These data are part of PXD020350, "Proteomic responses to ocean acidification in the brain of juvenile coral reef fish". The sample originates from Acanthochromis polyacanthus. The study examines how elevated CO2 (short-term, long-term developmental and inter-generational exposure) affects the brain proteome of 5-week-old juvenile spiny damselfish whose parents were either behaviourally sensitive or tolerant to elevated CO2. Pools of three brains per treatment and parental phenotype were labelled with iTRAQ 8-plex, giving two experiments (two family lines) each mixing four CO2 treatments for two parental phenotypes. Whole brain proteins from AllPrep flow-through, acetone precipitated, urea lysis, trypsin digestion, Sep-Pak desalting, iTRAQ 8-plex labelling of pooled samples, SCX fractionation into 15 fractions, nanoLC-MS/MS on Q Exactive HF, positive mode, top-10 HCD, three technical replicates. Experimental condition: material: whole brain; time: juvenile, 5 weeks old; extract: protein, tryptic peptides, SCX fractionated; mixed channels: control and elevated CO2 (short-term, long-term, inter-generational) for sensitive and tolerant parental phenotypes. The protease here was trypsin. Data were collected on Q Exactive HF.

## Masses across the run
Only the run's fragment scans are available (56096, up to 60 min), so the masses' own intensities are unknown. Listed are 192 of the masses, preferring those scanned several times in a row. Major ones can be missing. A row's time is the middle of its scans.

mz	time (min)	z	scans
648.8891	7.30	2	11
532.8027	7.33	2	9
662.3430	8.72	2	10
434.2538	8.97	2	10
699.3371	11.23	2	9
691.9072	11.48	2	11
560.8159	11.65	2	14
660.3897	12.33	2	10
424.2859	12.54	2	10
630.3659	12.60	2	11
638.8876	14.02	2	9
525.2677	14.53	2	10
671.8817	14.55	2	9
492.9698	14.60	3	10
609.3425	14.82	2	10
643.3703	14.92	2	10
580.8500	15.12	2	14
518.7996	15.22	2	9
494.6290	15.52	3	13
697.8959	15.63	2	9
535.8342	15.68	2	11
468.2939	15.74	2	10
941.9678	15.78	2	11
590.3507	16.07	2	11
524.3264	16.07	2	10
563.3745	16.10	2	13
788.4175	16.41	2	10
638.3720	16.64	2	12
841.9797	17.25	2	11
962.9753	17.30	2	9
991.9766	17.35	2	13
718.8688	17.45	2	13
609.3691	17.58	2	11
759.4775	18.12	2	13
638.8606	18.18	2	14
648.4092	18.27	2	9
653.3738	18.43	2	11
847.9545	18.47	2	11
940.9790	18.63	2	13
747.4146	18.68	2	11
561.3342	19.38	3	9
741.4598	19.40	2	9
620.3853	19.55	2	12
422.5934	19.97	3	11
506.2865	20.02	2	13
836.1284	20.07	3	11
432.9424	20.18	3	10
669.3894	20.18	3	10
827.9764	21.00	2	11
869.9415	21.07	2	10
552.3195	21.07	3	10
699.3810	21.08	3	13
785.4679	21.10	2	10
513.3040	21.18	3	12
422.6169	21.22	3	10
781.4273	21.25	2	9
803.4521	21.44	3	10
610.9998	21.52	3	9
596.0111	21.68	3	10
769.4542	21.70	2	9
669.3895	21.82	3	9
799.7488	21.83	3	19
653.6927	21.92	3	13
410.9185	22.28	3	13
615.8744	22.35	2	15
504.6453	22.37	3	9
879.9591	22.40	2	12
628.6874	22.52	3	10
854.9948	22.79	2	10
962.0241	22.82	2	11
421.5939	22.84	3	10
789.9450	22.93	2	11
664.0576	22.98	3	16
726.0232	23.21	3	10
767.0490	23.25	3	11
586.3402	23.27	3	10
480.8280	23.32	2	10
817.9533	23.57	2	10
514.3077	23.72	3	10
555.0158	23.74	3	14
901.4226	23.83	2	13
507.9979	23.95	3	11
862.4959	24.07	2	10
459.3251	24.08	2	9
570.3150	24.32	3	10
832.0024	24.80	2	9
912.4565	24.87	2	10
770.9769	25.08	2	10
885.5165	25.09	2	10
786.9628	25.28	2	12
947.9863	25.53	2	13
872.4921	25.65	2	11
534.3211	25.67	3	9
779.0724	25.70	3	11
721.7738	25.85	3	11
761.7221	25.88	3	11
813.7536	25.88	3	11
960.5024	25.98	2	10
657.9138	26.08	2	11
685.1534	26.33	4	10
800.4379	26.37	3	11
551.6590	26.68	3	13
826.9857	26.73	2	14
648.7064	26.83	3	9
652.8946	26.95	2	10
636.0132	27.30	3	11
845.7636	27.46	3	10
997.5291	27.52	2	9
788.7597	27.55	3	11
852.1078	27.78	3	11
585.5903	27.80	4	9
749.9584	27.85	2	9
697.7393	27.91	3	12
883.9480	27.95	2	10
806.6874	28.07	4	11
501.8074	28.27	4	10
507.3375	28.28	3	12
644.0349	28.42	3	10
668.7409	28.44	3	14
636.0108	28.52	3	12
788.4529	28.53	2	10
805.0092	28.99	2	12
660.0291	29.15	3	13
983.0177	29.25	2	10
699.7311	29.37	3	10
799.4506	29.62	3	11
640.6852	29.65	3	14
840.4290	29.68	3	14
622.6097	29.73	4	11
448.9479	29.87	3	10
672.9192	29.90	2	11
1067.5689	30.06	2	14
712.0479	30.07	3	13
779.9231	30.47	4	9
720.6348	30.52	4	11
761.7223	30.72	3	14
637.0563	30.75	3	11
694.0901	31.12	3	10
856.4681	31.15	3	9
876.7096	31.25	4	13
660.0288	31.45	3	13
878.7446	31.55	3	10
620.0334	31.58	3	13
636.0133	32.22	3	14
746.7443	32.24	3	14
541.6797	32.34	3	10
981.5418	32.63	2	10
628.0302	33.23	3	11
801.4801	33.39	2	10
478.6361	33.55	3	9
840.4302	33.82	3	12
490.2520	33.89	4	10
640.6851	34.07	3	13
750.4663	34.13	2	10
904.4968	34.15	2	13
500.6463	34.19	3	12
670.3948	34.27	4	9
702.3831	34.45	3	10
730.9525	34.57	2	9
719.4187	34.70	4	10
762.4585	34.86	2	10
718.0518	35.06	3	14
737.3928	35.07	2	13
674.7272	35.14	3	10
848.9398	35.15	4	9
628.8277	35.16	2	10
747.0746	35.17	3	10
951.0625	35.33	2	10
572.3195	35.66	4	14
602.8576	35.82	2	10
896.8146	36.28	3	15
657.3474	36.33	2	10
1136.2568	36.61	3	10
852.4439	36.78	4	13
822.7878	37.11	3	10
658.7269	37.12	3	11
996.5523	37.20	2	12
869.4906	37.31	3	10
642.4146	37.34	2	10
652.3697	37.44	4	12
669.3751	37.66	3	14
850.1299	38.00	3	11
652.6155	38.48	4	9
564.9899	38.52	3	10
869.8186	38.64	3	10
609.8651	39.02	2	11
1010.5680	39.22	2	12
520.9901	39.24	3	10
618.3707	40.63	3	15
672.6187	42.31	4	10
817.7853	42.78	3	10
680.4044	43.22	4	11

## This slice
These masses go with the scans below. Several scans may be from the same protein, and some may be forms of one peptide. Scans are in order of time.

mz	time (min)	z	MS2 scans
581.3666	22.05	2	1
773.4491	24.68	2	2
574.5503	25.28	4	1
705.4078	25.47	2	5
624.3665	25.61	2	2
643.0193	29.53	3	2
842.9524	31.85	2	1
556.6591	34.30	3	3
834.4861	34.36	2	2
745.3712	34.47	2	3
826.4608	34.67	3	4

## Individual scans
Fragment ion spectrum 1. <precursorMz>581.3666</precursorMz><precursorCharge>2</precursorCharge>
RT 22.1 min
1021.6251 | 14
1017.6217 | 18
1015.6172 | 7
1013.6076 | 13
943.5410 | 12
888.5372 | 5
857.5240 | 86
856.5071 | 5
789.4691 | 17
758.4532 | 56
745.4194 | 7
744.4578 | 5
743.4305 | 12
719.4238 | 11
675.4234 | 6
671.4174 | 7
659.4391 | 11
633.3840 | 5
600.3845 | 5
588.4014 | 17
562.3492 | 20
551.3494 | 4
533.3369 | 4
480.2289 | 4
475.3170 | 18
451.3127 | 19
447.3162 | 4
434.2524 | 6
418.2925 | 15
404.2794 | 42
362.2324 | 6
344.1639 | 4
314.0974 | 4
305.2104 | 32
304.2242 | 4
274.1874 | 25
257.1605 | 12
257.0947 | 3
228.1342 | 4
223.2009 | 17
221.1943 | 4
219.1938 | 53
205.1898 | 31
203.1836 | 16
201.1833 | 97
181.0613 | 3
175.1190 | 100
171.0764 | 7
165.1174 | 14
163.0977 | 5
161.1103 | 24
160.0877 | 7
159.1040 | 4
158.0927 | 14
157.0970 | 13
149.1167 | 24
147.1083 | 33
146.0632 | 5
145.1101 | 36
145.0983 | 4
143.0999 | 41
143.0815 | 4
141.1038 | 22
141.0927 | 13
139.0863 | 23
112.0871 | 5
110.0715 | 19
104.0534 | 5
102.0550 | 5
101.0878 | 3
Marked peaks: 175.1190 [y1 +R]; 274.1874 [y2 +V]; 600.3845 [y5 +LNV]; 671.4174 [y6 +A]; 758.4532 [y7 +S]; 404.2794 [b1 +[iTRAQ8plex]-V]; 562.3492 [b3 +SA]; 675.4234 [b4 +L]; 789.4691 [b5 +N]; 888.5372 [b6 +V]; 158.0927 [y1-NH3]; 257.1605 [y2-NH3]; 112.0871 [imm R-NH3]; 305.2104 [whole tag]
Assignment: [iTRAQ8plex]-VSALNVVR
Conf.: 99%
Alternatives: nothing close
Source protein: Solute carrier family 25 member 12 (A0A3Q1G2I8)

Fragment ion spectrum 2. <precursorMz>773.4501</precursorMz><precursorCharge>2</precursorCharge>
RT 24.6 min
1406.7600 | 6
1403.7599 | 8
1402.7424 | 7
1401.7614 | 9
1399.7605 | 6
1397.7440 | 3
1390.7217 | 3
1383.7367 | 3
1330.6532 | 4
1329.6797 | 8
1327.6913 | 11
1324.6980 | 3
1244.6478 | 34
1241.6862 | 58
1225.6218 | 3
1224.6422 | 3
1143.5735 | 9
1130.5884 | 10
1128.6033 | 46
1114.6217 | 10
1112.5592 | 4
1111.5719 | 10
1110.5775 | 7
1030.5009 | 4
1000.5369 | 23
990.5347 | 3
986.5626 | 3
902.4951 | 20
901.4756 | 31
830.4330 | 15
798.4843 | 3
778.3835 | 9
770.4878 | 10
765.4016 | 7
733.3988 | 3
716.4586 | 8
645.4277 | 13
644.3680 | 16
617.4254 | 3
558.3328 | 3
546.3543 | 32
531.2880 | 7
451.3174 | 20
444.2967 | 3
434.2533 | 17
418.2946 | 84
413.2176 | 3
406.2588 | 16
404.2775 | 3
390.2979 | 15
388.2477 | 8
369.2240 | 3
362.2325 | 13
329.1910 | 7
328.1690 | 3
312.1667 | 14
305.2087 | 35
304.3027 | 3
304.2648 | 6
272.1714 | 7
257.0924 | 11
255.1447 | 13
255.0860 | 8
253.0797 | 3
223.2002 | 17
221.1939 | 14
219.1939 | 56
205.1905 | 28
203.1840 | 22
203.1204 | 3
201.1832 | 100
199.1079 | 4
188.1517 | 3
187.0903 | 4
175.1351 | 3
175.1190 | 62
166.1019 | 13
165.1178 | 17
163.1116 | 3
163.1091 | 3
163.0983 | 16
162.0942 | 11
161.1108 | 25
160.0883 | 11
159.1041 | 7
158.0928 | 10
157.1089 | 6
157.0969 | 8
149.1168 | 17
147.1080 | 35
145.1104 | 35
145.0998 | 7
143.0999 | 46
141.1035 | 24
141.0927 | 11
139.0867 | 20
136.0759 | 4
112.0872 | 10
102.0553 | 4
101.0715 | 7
Marked peaks: 175.1190 [y1 +R]; 272.1714 [y2 +P]; 329.1910 [y3 +G]; 531.2880 [y5 +TT]; 644.3680 [y6 +I]; 830.4330 [y8 +GE]; 901.4756 [y9 +A]; 1000.5369 [y10 +V]; 1128.6033 [y11 +Q]; 418.2946 [b1 +[iTRAQ8plex]-L]; 546.3543 [b2 +Q]; 645.4277 [b3 +V]; 716.4586 [b4 +A]; 157.1089 [y1-H2O]; 158.0928 [y1-NH3]; 255.1447 [y2-NH3]; 312.1667 [y3-NH3]; 413.2176 [y4-NH3]; 1110.5775 [y11-H2O]; 1111.5719 [y11-NH3]; 390.2979 [a1]; 617.4254 [a3]; 101.0715 [imm Q]; 102.0553 [imm E]; 112.0872 [imm R-NH3]
Assignment: [iTRAQ8plex]-LQVAGEITTGPR
Conf.: 99%
Alternatives: nothing close
Source protein: Solute carrier family 25 member 12 (A0A3Q1G2I8)

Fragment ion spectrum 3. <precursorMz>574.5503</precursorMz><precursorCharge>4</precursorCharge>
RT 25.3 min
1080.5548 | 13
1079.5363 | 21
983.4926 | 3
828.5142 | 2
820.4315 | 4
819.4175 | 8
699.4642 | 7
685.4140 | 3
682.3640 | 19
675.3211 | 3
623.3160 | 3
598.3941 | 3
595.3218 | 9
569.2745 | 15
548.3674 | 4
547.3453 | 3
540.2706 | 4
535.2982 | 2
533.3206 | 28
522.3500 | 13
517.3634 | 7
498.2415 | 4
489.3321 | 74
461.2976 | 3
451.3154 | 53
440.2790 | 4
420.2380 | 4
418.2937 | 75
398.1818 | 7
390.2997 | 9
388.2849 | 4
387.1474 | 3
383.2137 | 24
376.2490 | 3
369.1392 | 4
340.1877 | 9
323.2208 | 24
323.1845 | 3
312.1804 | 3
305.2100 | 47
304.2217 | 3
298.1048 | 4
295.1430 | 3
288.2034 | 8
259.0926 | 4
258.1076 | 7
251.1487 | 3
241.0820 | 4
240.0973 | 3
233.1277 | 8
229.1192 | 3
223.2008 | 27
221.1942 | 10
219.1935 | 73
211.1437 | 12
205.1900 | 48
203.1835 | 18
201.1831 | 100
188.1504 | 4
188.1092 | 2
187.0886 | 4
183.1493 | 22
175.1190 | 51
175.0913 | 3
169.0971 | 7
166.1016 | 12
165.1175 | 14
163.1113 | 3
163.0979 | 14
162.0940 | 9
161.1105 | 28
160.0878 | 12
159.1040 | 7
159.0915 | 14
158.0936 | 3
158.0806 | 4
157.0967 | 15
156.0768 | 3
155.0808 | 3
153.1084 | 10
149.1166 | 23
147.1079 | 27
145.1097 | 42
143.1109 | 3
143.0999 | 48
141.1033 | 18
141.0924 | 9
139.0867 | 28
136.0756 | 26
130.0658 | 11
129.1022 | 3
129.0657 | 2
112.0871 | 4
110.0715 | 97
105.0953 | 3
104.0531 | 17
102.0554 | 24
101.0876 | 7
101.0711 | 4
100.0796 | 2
Marked peaks: 175.1190 [y1 +R]; 312.1804 [y2 +H]; 383.2137 [y3 +A]; 498.2415 [y4 +D]; 569.2745 [y5 +A]; 682.3640 [y6 +L]; 819.4175 [y7 +H]; 1079.5363 [y9 +PY]; 540.2706 [y9 2+]; 418.2937 [b1 +[iTRAQ8plex]-I]; 489.3321 [b2 +A]; 699.4642 [b4 +PL]; 828.5142 [b5 +E]; 158.0936 [y1-NH3]; 983.4926 [b16-H2O 2+]; 390.2997 [a1]; 240.0973 [int. EGA-H2O]; 258.1076 [int. EGA]; 340.1877 [int. PLE]; 387.1474 [int. EEGA]; 398.1818 [int. PYH]; 102.0554 [imm E]; 104.0531 [imm M]; 110.0715 [imm H]; 112.0871 [imm R-NH3]; 136.0756 [imm Y]; 305.2100 [whole tag]
Assignment: [iTRAQ8plex]-IAPLEEGAMPYHLADAHR
Conf.: 99%
Alternatives: nothing close
Source protein: a variant or close relative of Solute carrier family 25 member 12 (A0A3Q1G2I8)

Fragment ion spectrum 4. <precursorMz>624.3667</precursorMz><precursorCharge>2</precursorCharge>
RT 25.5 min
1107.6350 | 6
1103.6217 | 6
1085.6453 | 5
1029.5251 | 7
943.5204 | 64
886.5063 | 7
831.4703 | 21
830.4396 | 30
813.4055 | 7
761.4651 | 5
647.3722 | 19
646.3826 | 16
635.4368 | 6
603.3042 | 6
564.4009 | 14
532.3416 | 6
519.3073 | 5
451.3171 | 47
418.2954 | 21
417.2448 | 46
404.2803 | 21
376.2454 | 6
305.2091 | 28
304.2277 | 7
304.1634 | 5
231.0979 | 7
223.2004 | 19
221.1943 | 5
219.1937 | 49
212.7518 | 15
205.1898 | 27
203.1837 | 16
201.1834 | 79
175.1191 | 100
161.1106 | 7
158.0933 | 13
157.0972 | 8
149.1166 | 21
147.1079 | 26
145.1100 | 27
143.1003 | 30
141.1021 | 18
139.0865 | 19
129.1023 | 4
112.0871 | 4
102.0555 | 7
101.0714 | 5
Marked peaks: 175.1191 [y1 +R]; 304.1634 [y2 +E]; 417.2448 [y3 +I]; 603.3042 [y5 +AD]; 830.4396 [y7 +NL]; 418.2954 [b1 +[iTRAQ8plex]-L]; 532.3416 [b2 +N]; 158.0933 [y1-NH3]; 813.4055 [y7-NH3]; 102.0555 [imm E]; 112.0871 [imm R-NH3]
Assignment: [iTRAQ8plex]-LNLADIER
Conf.: 99%
Alternatives: nothing close
Source protein: Solute carrier family 25 member 12 (A0A3Q1G2I8)

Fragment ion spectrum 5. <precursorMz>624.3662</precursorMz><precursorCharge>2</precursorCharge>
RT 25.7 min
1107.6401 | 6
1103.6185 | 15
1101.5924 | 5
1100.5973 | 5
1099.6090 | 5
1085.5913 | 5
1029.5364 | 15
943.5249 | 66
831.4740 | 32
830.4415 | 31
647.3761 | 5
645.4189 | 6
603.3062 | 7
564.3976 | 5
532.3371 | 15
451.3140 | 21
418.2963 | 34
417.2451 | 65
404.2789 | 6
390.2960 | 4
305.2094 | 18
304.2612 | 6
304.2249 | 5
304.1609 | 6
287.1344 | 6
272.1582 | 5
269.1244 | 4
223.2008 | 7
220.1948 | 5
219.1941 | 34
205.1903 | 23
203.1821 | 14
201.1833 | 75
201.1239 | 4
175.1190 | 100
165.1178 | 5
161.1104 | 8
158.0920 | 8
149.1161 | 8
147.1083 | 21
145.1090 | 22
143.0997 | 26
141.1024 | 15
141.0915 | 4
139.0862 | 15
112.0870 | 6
Same precursor as scan 4 and at about the same time. Shared peaks include that scan's b1, b2, y1, y2, y3, y5 and y7.
Marked peaks: 175.1190 [y1 +R]; 304.1609 [y2 +E]; 417.2451 [y3 +I]; 603.3062 [y5 +AD]; 830.4415 [y7 +NL]; 418.2963 [b1 +[iTRAQ8plex]-L]; 532.3371 [b2 +N]; 645.4189 [b3 +L]; 831.4740 [b5 +AD]; 158.0920 [y1-NH3]; 287.1344 [y2-NH3]; 390.2960 [a1]; 112.0870 [imm R-NH3]; 305.2094 [whole tag]
Assignment: [iTRAQ8plex]-LNLADIER
Conf.: 99%
Alternatives: nothing close
Source protein: Solute carrier family 25 member 12 (A0A3Q1G2I8)

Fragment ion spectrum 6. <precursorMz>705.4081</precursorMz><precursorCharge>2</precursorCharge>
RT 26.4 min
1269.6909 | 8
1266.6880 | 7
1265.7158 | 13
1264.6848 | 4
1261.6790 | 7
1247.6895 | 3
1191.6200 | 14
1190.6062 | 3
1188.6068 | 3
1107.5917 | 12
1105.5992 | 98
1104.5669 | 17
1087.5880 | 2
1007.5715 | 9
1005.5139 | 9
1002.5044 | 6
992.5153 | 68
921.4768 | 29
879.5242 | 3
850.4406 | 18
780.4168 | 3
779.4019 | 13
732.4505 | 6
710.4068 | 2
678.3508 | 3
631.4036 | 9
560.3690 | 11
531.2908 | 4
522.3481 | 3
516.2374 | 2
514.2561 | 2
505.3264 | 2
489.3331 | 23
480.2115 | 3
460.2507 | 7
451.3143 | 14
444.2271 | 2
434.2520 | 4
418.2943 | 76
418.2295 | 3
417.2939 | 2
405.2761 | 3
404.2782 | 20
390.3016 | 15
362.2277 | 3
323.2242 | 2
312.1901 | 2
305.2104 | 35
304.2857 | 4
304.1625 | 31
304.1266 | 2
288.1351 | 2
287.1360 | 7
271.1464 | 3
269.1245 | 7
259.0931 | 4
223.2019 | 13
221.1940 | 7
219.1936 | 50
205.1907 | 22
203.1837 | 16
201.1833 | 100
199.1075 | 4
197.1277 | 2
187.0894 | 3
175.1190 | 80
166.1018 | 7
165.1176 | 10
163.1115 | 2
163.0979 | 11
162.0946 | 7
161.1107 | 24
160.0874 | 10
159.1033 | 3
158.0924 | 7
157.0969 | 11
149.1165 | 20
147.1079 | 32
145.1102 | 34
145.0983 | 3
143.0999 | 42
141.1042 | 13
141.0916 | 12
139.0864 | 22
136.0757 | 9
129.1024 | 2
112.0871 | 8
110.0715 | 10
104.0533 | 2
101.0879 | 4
Marked peaks: 175.1190 [y1 +R]; 304.1625 [y2 +E]; 460.2507 [y4 +GV]; 531.2908 [y5 +A]; 678.3508 [y6 +F]; 779.4019 [y7 +T]; 850.4406 [y8 +A]; 921.4768 [y9 +A]; 992.5153 [y10 +A]; 418.2943 [b1 +[iTRAQ8plex]-L]; 489.3331 [b2 +A]; 560.3690 [b3 +A]; 631.4036 [b4 +A]; 732.4505 [b5 +T]; 879.5242 [b6 +F]; 1007.5715 [b8 +AG]; 158.0924 [y1-NH3]; 287.1360 [y2-NH3]; 514.2561 [y5-NH3]; 390.3016 [a1]; 112.0871 [imm R-NH3]; 305.2104 [whole tag]
Assignment: [iTRAQ8plex]-LAAATFAGVER
Conf.: 99%
Alternatives: nothing close
Source protein: a variant or close relative of Solute carrier family 25 member 12 (A0A3Q1G2I8)

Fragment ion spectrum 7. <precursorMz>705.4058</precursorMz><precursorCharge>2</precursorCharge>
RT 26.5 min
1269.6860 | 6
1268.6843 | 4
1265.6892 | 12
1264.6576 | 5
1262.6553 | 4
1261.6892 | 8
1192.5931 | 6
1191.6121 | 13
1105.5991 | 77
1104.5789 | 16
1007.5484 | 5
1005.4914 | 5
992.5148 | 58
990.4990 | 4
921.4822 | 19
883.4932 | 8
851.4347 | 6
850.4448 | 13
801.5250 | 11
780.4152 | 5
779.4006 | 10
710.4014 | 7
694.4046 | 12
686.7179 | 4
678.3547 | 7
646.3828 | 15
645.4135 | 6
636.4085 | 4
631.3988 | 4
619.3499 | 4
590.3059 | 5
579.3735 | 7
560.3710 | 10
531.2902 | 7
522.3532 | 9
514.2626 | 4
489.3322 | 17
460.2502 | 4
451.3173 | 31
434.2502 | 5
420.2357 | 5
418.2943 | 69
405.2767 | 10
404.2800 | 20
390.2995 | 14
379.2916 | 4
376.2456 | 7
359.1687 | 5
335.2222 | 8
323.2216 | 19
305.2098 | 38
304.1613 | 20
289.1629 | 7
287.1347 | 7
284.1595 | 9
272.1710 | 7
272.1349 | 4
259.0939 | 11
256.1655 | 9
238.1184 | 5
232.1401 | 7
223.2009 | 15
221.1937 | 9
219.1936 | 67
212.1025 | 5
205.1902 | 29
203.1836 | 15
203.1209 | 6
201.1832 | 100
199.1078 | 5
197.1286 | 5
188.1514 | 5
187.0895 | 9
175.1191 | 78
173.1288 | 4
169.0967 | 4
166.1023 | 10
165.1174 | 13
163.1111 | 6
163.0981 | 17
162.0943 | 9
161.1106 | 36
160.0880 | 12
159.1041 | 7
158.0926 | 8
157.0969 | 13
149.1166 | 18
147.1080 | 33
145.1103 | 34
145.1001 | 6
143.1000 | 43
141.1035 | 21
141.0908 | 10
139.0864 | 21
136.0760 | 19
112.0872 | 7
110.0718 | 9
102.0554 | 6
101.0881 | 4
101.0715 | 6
Same precursor as scan 6 and at about the same time. Shared peaks include that scan's y2, y4, y5, y6, y7, y8, y9 and y10.
Marked peaks: 175.1191 [y1 +R]; 304.1613 [y2 +E]; 460.2502 [y4 +GV]; 531.2902 [y5 +A]; 678.3547 [y6 +F]; 779.4006 [y7 +T]; 850.4448 [y8 +A]; 921.4822 [y9 +A]; 992.5148 [y10 +A]; 418.2943 [b1 +[iTRAQ8plex]-L]; 489.3322 [b2 +A]; 560.3710 [b3 +A]; 631.3988 [b4 +A]; 158.0926 [y1-NH3]; 287.1347 [y2-NH3]; 514.2626 [y5-NH3]; 390.2995 [a1]; 102.0554 [imm E]; 112.0872 [imm R-NH3]; 305.2098 [whole tag]
Assignment: [iTRAQ8plex]-LAAATFAGVER
Conf.: 99%
Alternatives: nothing close
Source protein: a variant or close relative of Solute carrier family 25 member 12 (A0A3Q1G2I8)

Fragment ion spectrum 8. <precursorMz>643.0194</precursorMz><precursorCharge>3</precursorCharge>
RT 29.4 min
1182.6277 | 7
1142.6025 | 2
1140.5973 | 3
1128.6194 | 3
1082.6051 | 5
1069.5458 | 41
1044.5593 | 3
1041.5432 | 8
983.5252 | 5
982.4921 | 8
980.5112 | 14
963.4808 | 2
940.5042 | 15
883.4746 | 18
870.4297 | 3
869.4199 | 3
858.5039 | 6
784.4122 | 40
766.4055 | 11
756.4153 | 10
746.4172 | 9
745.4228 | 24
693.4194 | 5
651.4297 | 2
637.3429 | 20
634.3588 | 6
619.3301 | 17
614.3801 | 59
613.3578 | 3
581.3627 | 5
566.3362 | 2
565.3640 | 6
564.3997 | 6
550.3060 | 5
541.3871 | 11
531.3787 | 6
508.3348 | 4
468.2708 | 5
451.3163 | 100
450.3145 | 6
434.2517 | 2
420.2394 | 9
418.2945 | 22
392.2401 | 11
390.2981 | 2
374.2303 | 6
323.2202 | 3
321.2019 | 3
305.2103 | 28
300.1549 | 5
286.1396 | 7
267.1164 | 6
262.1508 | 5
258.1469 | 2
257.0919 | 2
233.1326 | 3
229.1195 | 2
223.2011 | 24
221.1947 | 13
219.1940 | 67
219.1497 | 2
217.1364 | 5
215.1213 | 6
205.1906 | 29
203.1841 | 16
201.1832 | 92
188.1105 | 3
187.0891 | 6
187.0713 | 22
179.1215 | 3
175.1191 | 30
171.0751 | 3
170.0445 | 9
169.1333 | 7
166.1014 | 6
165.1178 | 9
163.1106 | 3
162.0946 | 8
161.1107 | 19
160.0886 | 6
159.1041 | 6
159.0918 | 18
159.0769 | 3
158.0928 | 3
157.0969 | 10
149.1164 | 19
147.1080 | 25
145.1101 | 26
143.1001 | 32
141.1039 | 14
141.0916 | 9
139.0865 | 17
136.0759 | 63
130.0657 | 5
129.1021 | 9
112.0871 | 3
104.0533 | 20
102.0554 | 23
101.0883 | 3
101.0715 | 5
Marked peaks: 451.3163 [y1 +K[iTRAQ8plex]]; 614.3801 [y2 +Y]; 745.4228 [y3 +M]; 858.5039 [y4 +L]; 1044.5593 [y6 +GE]; 392.2401 [b1 +[iTRAQ8plex]-S]; 550.3060 [b3 +TG]; 637.3429 [b4 +S]; 784.4122 [b5 +F]; 883.4746 [b6 +V]; 940.5042 [b7 +G]; 1069.5458 [b8 +E]; 1182.6277 [b9 +L]; 619.3301 [b4-H2O]; 766.4055 [b5-H2O]; 756.4153 [a5]; 1041.5432 [a8]; 286.1396 [int. VGE]; 300.1549 [int. GEL]; 102.0554 [imm E]; 104.0533 [imm M]; 136.0759 [imm Y]; 305.2103 [whole tag]
Assignment: [iTRAQ8plex]-STGSFVGELMYK[iTRAQ8plex]
Conf.: 99%
Alternatives: nothing close
Source protein: Solute carrier family 25 member 12 (A0A3Q1G2I8)

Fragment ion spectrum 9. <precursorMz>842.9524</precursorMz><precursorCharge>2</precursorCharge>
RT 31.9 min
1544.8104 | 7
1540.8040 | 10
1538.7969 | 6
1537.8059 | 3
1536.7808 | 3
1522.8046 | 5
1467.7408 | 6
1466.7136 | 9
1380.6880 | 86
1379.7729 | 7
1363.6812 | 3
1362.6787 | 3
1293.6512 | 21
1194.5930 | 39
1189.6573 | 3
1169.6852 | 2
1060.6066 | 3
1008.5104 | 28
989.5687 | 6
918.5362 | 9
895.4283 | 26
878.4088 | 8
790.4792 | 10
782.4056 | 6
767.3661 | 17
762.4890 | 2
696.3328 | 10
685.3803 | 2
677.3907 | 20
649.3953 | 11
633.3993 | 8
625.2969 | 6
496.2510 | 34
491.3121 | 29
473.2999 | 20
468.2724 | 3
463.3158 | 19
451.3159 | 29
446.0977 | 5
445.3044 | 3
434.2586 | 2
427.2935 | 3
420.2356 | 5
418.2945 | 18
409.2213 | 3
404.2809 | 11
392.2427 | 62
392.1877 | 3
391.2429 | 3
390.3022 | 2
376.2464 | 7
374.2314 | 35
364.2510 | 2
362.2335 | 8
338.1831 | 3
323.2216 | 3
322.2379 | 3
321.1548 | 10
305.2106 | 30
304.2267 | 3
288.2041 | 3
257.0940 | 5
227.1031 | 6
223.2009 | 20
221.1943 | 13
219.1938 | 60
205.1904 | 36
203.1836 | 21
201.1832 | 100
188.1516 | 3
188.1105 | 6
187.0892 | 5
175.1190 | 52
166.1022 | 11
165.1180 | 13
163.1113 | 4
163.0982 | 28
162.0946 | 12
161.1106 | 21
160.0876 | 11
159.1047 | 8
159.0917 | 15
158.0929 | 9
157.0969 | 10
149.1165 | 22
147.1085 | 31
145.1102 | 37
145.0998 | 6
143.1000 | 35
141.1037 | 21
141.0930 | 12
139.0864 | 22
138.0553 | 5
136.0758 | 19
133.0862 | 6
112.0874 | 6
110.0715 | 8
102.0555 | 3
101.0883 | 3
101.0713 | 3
Marked peaks: 175.1190 [y1 +R]; 338.1831 [y2 +Y]; 409.2213 [y3 +A]; 496.2510 [y4 +S]; 625.2969 [y5 +E]; 696.3328 [y6 +A]; 767.3661 [y7 +A]; 895.4283 [y8 +Q]; 1008.5104 [y9 +L]; 1194.5930 [y10 +W]; 1293.6512 [y11 +V]; 392.2427 [b1 +[iTRAQ8plex]-S]; 491.3121 [b2 +V]; 677.3907 [b3 +W]; 790.4792 [b4 +L]; 918.5362 [b5 +Q]; 989.5687 [b6 +A]; 1060.6066 [b7 +A]; 1189.6573 [b8 +E]; 158.0929 [y1-NH3]; 321.1548 [y2-NH3]; 392.1877 [y3-NH3]; 878.4088 [y8-NH3]; 473.2999 [b2-H2O]; 364.2510 [a1]; 463.3158 [a2]; 649.3953 [a3]; 101.0713 [imm Q]; 102.0555 [imm E]; 112.0874 [imm R-NH3]; 136.0758 [imm Y]; 159.0917 [imm W]; 305.2106 [whole tag]
Assignment: [iTRAQ8plex]-SVWLQAAESAYR
Conf.: 99%
Alternatives: nothing close
Source protein: a variant or close relative of Solute carrier family 25 member 12 (A0A3Q1G2I8)

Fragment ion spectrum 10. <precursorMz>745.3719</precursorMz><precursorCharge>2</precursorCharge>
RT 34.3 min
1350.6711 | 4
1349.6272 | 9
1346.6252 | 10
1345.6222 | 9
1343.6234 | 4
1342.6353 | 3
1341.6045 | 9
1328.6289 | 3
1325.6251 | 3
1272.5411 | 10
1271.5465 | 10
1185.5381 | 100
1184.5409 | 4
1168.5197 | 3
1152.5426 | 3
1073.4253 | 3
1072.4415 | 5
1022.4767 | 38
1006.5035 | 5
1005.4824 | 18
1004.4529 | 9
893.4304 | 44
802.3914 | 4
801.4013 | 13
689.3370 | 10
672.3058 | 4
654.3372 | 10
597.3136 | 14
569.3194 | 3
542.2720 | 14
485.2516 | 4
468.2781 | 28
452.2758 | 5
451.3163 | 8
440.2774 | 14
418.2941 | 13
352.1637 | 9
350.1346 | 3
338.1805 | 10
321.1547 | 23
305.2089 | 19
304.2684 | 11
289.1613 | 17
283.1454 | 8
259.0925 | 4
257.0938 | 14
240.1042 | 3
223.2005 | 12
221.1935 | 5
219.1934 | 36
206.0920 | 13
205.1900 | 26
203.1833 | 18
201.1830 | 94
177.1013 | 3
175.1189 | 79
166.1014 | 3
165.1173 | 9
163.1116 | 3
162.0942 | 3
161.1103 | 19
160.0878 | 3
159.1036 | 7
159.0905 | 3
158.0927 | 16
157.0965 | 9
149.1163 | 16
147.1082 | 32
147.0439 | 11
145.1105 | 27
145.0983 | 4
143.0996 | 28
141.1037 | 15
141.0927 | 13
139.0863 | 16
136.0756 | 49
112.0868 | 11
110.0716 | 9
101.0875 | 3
Marked peaks: 175.1189 [y1 +R]; 338.1805 [y2 +Y]; 485.2516 [y3 +F]; 542.2720 [y4 +G]; 689.3370 [y5 +F]; 893.4304 [y7 +GF]; 1022.4767 [y8 +E]; 468.2781 [b1 +[iTRAQ8plex]-Y]; 597.3136 [b2 +E]; 654.3372 [b3 +G]; 801.4013 [b4 +F]; 1005.4824 [b6 +FG]; 158.0927 [y1-NH3]; 321.1547 [y2-NH3]; 672.3058 [y5-NH3]; 1004.4529 [y8-H2O]; 440.2774 [a1]; 569.3194 [a2]; 352.1637 [int. GFF]; 112.0868 [imm R-NH3]; 136.0756 [imm Y]
Assignment: [iTRAQ8plex]-YEGFFGFYR
Conf.: 99%
Alternatives: nothing close
Source protein: Solute carrier family 25 member 12 (A0A3Q1G2I8)

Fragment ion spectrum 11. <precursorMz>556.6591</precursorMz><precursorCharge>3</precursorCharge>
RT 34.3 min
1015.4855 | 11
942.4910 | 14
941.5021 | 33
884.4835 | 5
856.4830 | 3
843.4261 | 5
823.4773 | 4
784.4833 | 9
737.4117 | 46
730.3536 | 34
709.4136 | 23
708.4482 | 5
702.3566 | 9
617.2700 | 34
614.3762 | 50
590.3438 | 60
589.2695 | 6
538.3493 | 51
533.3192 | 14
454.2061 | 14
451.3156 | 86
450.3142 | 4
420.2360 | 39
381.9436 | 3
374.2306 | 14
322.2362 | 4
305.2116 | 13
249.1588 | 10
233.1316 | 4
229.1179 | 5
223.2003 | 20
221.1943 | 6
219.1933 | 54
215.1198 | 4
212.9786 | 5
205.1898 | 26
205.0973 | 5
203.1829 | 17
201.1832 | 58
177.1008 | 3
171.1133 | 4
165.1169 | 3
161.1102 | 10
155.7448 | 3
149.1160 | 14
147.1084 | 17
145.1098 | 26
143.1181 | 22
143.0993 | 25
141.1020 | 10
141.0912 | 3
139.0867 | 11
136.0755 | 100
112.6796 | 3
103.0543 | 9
Marked peaks: 451.3156 [y1 +K[iTRAQ8plex]]; 614.3762 [y2 +Y]; 784.4833 [y4 +GL]; 420.2360 [b1 +[iTRAQ8plex]-D]; 533.3192 [b2 +L]; 590.3438 [b3 +G]; 737.4117 [b4 +F]; 884.4835 [b5 +F]; 941.5021 [b6 +G]; 709.4136 [a4]; 856.4830 [a5]; 143.1181 [int. LG-CO]; 171.1133 [int. LG]; 177.1008 [int. GF-CO]; 205.0973 [int. GF]; 136.0755 [imm Y]; 305.2116 [whole tag]
Assignment: [iTRAQ8plex]-DLGFFGLYK[iTRAQ8plex]
Conf.: 99%
Alternatives: nothing close
Source protein: Solute carrier family 25 member 12 (A0A3Q1G2I8)

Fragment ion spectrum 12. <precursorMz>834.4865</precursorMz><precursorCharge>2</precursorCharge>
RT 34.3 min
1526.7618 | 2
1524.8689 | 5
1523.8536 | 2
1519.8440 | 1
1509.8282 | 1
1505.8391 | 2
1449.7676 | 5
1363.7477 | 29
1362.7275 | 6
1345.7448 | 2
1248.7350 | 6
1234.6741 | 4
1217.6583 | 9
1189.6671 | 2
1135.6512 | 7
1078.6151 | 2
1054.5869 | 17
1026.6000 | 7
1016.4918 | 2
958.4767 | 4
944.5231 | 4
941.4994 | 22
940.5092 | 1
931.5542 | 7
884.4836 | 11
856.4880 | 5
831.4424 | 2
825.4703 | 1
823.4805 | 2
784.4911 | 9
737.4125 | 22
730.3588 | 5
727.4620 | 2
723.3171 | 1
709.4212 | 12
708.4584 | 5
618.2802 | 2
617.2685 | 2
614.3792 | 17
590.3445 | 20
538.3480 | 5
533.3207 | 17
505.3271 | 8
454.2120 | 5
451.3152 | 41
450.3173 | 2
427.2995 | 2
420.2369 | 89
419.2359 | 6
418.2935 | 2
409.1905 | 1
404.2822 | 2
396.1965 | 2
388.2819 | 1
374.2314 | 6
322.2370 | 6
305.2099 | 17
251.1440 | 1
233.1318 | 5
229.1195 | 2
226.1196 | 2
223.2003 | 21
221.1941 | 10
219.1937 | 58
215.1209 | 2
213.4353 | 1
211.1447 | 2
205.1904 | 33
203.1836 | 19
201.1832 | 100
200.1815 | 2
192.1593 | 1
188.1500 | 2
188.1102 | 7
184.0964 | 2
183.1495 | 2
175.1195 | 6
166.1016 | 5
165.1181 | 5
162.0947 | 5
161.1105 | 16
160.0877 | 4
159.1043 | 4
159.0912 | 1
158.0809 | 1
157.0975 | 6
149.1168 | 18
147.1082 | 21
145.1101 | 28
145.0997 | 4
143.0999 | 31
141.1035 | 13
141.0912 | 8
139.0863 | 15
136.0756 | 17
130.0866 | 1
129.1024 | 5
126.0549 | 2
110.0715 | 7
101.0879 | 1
Same neutral mass as scan 11, in a different charge state and at about the same time. Recurring here: that scan's b2, b3, b4, b5, b6, y1, y2 and y4.
Marked peaks: 451.3152 [y1 +K[iTRAQ8plex]]; 614.3792 [y2 +Y]; 727.4620 [y3 +L]; 784.4911 [y4 +G]; 931.5542 [y5 +F]; 1078.6151 [y6 +F]; 1135.6512 [y7 +G]; 1248.7350 [y8 +L]; 420.2369 [b1 +[iTRAQ8plex]-D]; 533.3207 [b2 +L]; 590.3445 [b3 +G]; 737.4125 [b4 +F]; 884.4836 [b5 +F]; 941.4994 [b6 +G]; 1054.5869 [b7 +L]; 1217.6583 [b8 +Y]; 505.3271 [a2]; 709.4212 [a4]; 856.4880 [a5]; 825.4703 [p-H2O 2+]; 136.0756 [imm Y]; 305.2099 [whole tag]
Assignment: [iTRAQ8plex]-DLGFFGLYK[iTRAQ8plex]
Conf.: 99%
Alternatives: nothing close
Source protein: Solute carrier family 25 member 12 (A0A3Q1G2I8)

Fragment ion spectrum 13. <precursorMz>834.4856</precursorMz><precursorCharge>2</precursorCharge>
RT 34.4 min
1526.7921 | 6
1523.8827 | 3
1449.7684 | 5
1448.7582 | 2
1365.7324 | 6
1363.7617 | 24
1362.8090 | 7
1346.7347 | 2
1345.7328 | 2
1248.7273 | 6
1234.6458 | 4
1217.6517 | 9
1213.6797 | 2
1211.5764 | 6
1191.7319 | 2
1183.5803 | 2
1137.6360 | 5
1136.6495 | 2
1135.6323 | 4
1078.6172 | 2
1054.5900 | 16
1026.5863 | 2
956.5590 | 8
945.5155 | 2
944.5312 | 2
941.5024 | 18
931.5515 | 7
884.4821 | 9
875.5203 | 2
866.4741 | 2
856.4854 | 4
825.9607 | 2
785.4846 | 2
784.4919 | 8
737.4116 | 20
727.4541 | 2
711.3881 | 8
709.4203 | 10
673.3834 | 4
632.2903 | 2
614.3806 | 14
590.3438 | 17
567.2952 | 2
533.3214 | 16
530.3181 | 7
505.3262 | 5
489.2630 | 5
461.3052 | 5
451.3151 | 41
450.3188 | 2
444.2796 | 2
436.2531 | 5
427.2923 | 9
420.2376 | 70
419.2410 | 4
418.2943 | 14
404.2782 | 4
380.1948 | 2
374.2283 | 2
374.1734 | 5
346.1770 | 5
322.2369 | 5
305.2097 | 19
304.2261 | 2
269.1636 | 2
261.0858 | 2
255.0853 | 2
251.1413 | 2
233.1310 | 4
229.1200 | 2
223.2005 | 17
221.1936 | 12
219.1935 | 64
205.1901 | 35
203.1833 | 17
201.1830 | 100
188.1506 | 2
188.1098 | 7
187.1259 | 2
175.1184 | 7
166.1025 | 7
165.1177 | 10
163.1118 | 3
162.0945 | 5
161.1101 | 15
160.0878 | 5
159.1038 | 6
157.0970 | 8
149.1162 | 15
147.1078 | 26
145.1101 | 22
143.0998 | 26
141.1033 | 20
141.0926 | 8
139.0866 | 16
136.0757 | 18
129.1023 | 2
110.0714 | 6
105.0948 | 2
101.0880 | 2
Same neutral mass as scan 11, in a different charge state and at about the same time. Shared peaks include scan 11's b2, b3, b4, b5, b6, y1, y2 and y4.
Marked peaks: 451.3151 [y1 +K[iTRAQ8plex]]; 614.3806 [y2 +Y]; 727.4541 [y3 +L]; 784.4919 [y4 +G]; 931.5515 [y5 +F]; 1078.6172 [y6 +F]; 1135.6323 [y7 +G]; 1248.7273 [y8 +L]; 420.2376 [b1 +[iTRAQ8plex]-D]; 533.3214 [b2 +L]; 590.3438 [b3 +G]; 737.4116 [b4 +F]; 884.4821 [b5 +F]; 941.5024 [b6 +G]; 1054.5900 [b7 +L]; 1217.6517 [b8 +Y]; 866.4741 [b5-H2O]; 505.3262 [a2]; 709.4203 [a4]; 856.4854 [a5]; 1026.5863 [a7]; 825.9607 [p-NH3 2+]; 136.0757 [imm Y]; 305.2097 [whole tag]
Assignment: [iTRAQ8plex]-DLGFFGLYK[iTRAQ8plex]
Conf.: 99%
Alternatives: nothing close
Source protein: Solute carrier family 25 member 12 (A0A3Q1G2I8)

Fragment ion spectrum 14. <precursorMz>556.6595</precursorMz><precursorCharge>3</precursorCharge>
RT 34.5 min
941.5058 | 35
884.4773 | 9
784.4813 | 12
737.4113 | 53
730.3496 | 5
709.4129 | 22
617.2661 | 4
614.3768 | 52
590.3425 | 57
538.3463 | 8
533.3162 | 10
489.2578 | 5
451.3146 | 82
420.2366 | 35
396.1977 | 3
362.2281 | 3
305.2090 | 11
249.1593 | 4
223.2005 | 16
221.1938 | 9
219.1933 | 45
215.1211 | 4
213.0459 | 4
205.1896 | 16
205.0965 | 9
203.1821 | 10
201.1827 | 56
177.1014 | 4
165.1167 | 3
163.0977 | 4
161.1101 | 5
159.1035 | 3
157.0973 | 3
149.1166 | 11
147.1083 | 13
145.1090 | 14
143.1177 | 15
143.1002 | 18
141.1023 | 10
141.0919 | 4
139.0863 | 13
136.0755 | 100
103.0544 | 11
The same neutral mass as scan 13, in a different charge state and at about the same time. Recurring here: scan 13's b2, b3, b4, b5, b6, y1, y2 and y4.
Marked peaks: 451.3146 [y1 +K[iTRAQ8plex]]; 614.3768 [y2 +Y]; 784.4813 [y4 +GL]; 420.2366 [b1 +[iTRAQ8plex]-D]; 533.3162 [b2 +L]; 590.3425 [b3 +G]; 737.4113 [b4 +F]; 884.4773 [b5 +F]; 941.5058 [b6 +G]; 709.4129 [a4]; 177.1014 [int. GF-CO]; 205.0965 [int. GF]; 136.0755 [imm Y]; 305.2090 [whole tag]
Assignment: [iTRAQ8plex]-DLGFFGLYK[iTRAQ8plex]
Conf.: 99%
Alternatives: nothing close
Source protein: Solute carrier family 25 member 12 (A0A3Q1G2I8)

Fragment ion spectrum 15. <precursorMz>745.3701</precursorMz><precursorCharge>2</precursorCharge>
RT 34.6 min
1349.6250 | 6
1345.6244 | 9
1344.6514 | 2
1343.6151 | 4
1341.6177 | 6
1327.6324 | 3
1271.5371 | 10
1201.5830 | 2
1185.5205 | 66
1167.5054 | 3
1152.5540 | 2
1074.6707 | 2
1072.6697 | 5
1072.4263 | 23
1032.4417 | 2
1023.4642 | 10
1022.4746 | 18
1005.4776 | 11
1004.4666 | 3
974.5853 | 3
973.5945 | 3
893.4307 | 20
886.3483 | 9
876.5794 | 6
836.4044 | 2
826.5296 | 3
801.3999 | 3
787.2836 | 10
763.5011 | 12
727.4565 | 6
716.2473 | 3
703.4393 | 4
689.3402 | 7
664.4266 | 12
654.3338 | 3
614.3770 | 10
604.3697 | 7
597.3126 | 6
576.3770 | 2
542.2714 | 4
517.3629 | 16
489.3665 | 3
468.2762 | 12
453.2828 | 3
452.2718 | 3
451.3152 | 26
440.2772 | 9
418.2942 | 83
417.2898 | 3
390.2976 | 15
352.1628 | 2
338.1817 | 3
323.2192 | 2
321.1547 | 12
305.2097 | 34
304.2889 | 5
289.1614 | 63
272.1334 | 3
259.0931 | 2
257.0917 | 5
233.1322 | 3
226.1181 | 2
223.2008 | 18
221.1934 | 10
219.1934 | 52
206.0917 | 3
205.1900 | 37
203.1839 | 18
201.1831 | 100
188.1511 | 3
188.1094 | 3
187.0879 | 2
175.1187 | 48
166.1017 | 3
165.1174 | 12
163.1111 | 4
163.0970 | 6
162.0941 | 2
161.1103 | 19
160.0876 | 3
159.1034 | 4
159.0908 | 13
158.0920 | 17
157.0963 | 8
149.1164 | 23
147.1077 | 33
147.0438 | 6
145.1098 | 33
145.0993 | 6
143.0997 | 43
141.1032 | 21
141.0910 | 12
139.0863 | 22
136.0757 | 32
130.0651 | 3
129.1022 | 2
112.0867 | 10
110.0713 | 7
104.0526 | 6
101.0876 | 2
Same precursor as scan 10 and at about the same time. Recurring here: that scan's b3, b4, y1, y2, y4, y5, y7 and y8.
Marked peaks: 175.1187 [y1 +R]; 338.1817 [y2 +Y]; 542.2714 [y4 +GF]; 689.3402 [y5 +F]; 836.4044 [y6 +F]; 893.4307 [y7 +G]; 1022.4746 [y8 +E]; 468.2762 [b1 +[iTRAQ8plex]-Y]; 597.3126 [b2 +E]; 654.3338 [b3 +G]; 801.3999 [b4 +F]; 1152.5540 [b7 +FGF]; 158.0920 [y1-NH3]; 321.1547 [y2-NH3]; 1004.4666 [y8-H2O]; 440.2772 [a1]; 112.0867 [imm R-NH3]; 136.0757 [imm Y]; 305.2097 [whole tag]
Assignment: [iTRAQ8plex]-YEGFFGFYR
Conf.: 99%
Alternatives: nothing close
Source protein: Solute carrier family 25 member 12 (A0A3Q1G2I8)

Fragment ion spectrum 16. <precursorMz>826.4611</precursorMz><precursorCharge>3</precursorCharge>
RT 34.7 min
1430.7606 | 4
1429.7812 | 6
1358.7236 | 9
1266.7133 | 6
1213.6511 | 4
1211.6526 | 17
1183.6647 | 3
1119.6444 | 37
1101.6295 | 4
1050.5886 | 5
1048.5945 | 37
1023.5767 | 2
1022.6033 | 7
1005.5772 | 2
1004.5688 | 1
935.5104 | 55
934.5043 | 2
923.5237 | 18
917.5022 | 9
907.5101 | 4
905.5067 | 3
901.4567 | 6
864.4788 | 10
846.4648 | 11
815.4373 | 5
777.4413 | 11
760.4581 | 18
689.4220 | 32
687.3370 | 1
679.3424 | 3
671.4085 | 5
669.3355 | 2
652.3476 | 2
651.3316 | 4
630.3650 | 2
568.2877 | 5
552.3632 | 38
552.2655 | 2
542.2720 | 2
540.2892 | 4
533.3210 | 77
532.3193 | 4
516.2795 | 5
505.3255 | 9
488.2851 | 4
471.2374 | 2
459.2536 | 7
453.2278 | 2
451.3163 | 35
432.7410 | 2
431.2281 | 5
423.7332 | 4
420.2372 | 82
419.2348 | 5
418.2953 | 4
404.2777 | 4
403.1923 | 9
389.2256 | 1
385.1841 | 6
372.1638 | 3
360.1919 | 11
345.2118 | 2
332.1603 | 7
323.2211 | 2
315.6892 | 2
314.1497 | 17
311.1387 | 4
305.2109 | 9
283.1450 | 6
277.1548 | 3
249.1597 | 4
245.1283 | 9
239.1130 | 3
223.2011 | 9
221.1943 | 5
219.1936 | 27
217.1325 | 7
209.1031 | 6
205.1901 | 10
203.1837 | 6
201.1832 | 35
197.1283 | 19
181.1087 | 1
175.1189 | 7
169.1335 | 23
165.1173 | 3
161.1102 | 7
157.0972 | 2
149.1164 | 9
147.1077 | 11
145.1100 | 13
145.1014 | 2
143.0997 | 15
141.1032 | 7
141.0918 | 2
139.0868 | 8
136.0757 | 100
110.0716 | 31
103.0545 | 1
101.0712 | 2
Marked peaks: 451.3163 [y1 +K[iTRAQ8plex]]; 552.3632 [y2 +T]; 689.4220 [y3 +H]; 345.2118 [y3 2+]; 760.4581 [y4 +A]; 923.5237 [y5 +Y]; 1119.6444 [y7 +PV]; 1266.7133 [y8 +F]; 1429.7812 [y9 +Y]; 420.2372 [b1 +[iTRAQ8plex]-D]; 533.3210 [b2 +I]; 777.4413 [b4 +PF]; 864.4788 [b5 +S]; 935.5104 [b6 +A]; 1048.5945 [b7 +I]; 1211.6526 [b8 +Y]; 1358.7236 [b9 +F]; 671.4085 [y3-H2O]; 905.5067 [y5-H2O]; 1004.5688 [y6-H2O]; 1101.6295 [y7-H2O]; 846.4648 [b5-H2O]; 917.5022 [b6-H2O]; 505.3255 [a2]; 907.5101 [a6]; 1183.6647 [a8]; 169.1335 [int. PV-CO]; 181.1087 [int. AH-CO]; 197.1283 [int. PV]; 209.1031 [int. AH]; 217.1325 [int. PF-CO]; 239.1130 [int. HT]; 245.1283 [int. PF]; 249.1597 [int. IY-CO]; 277.1548 [int. IY]; 283.1450 [int. YF-CO]; 311.1387 [int. YF]; 314.1497 [int. PFS-H2O]; 332.1603 [int. PFS]; 360.1919 [int. PVY]; 372.1638 [int. YAH]; 431.2281 [int. PVYA]; 516.2795 [int. PFSAI]; 568.2877 [int. PVYAH]; 669.3355 [int. PVYAHT]; 679.3424 [int. PFSAIY]; 110.0716 [imm H]; 136.0757 [imm Y]; 305.2109 [whole tag]; 1005.5772 [y6-H2O M+1]
Assignment: [iTRAQ8plex]-DIPFSAIYFPVYAHTK[iTRAQ8plex]
Conf.: 99%
Alternatives: nothing close
Source protein: Solute carrier family 25 member 12 (A0A3Q1G2I8)

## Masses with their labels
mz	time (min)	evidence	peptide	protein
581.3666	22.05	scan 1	[iTRAQ8plex]-VSALNVVR	Solute carrier family 25 member 12 (A0A3Q1G2I8)
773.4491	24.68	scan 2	[iTRAQ8plex]-LQVAGEITTGPR	Solute carrier family 25 member 12 (A0A3Q1G2I8)
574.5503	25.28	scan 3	[iTRAQ8plex]-IAPLEEGAMPYHLADAHR	a variant or close relative of Solute carrier family 25 member 12 (A0A3Q1G2I8)
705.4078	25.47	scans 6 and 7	[iTRAQ8plex]-LAAATFAGVER	a variant or close relative of Solute carrier family 25 member 12 (A0A3Q1G2I8)
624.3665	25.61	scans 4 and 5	[iTRAQ8plex]-LNLADIER	Solute carrier family 25 member 12 (A0A3Q1G2I8)
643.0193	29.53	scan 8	[iTRAQ8plex]-STGSFVGELMYK[iTRAQ8plex]	Solute carrier family 25 member 12 (A0A3Q1G2I8)
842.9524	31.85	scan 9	[iTRAQ8plex]-SVWLQAAESAYR	a variant or close relative of Solute carrier family 25 member 12 (A0A3Q1G2I8)
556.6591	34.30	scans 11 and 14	[iTRAQ8plex]-DLGFFGLYK[iTRAQ8plex]	Solute carrier family 25 member 12 (A0A3Q1G2I8)
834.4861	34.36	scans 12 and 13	[iTRAQ8plex]-DLGFFGLYK[iTRAQ8plex]	Solute carrier family 25 member 12 (A0A3Q1G2I8)
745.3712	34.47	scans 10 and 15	[iTRAQ8plex]-YEGFFGFYR	Solute carrier family 25 member 12 (A0A3Q1G2I8)
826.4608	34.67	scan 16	[iTRAQ8plex]-DIPFSAIYFPVYAHTK[iTRAQ8plex]	Solute carrier family 25 member 12 (A0A3Q1G2I8)

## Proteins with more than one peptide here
- Scans 1, 2, 3, 4, 5, 6, 7, 8, 9, 10, 11, 12, 13, 14, 15 and 16: 10 peptides of Solute carrier family 25 member 12 (A0A3Q1G2I8) or of its close relatives.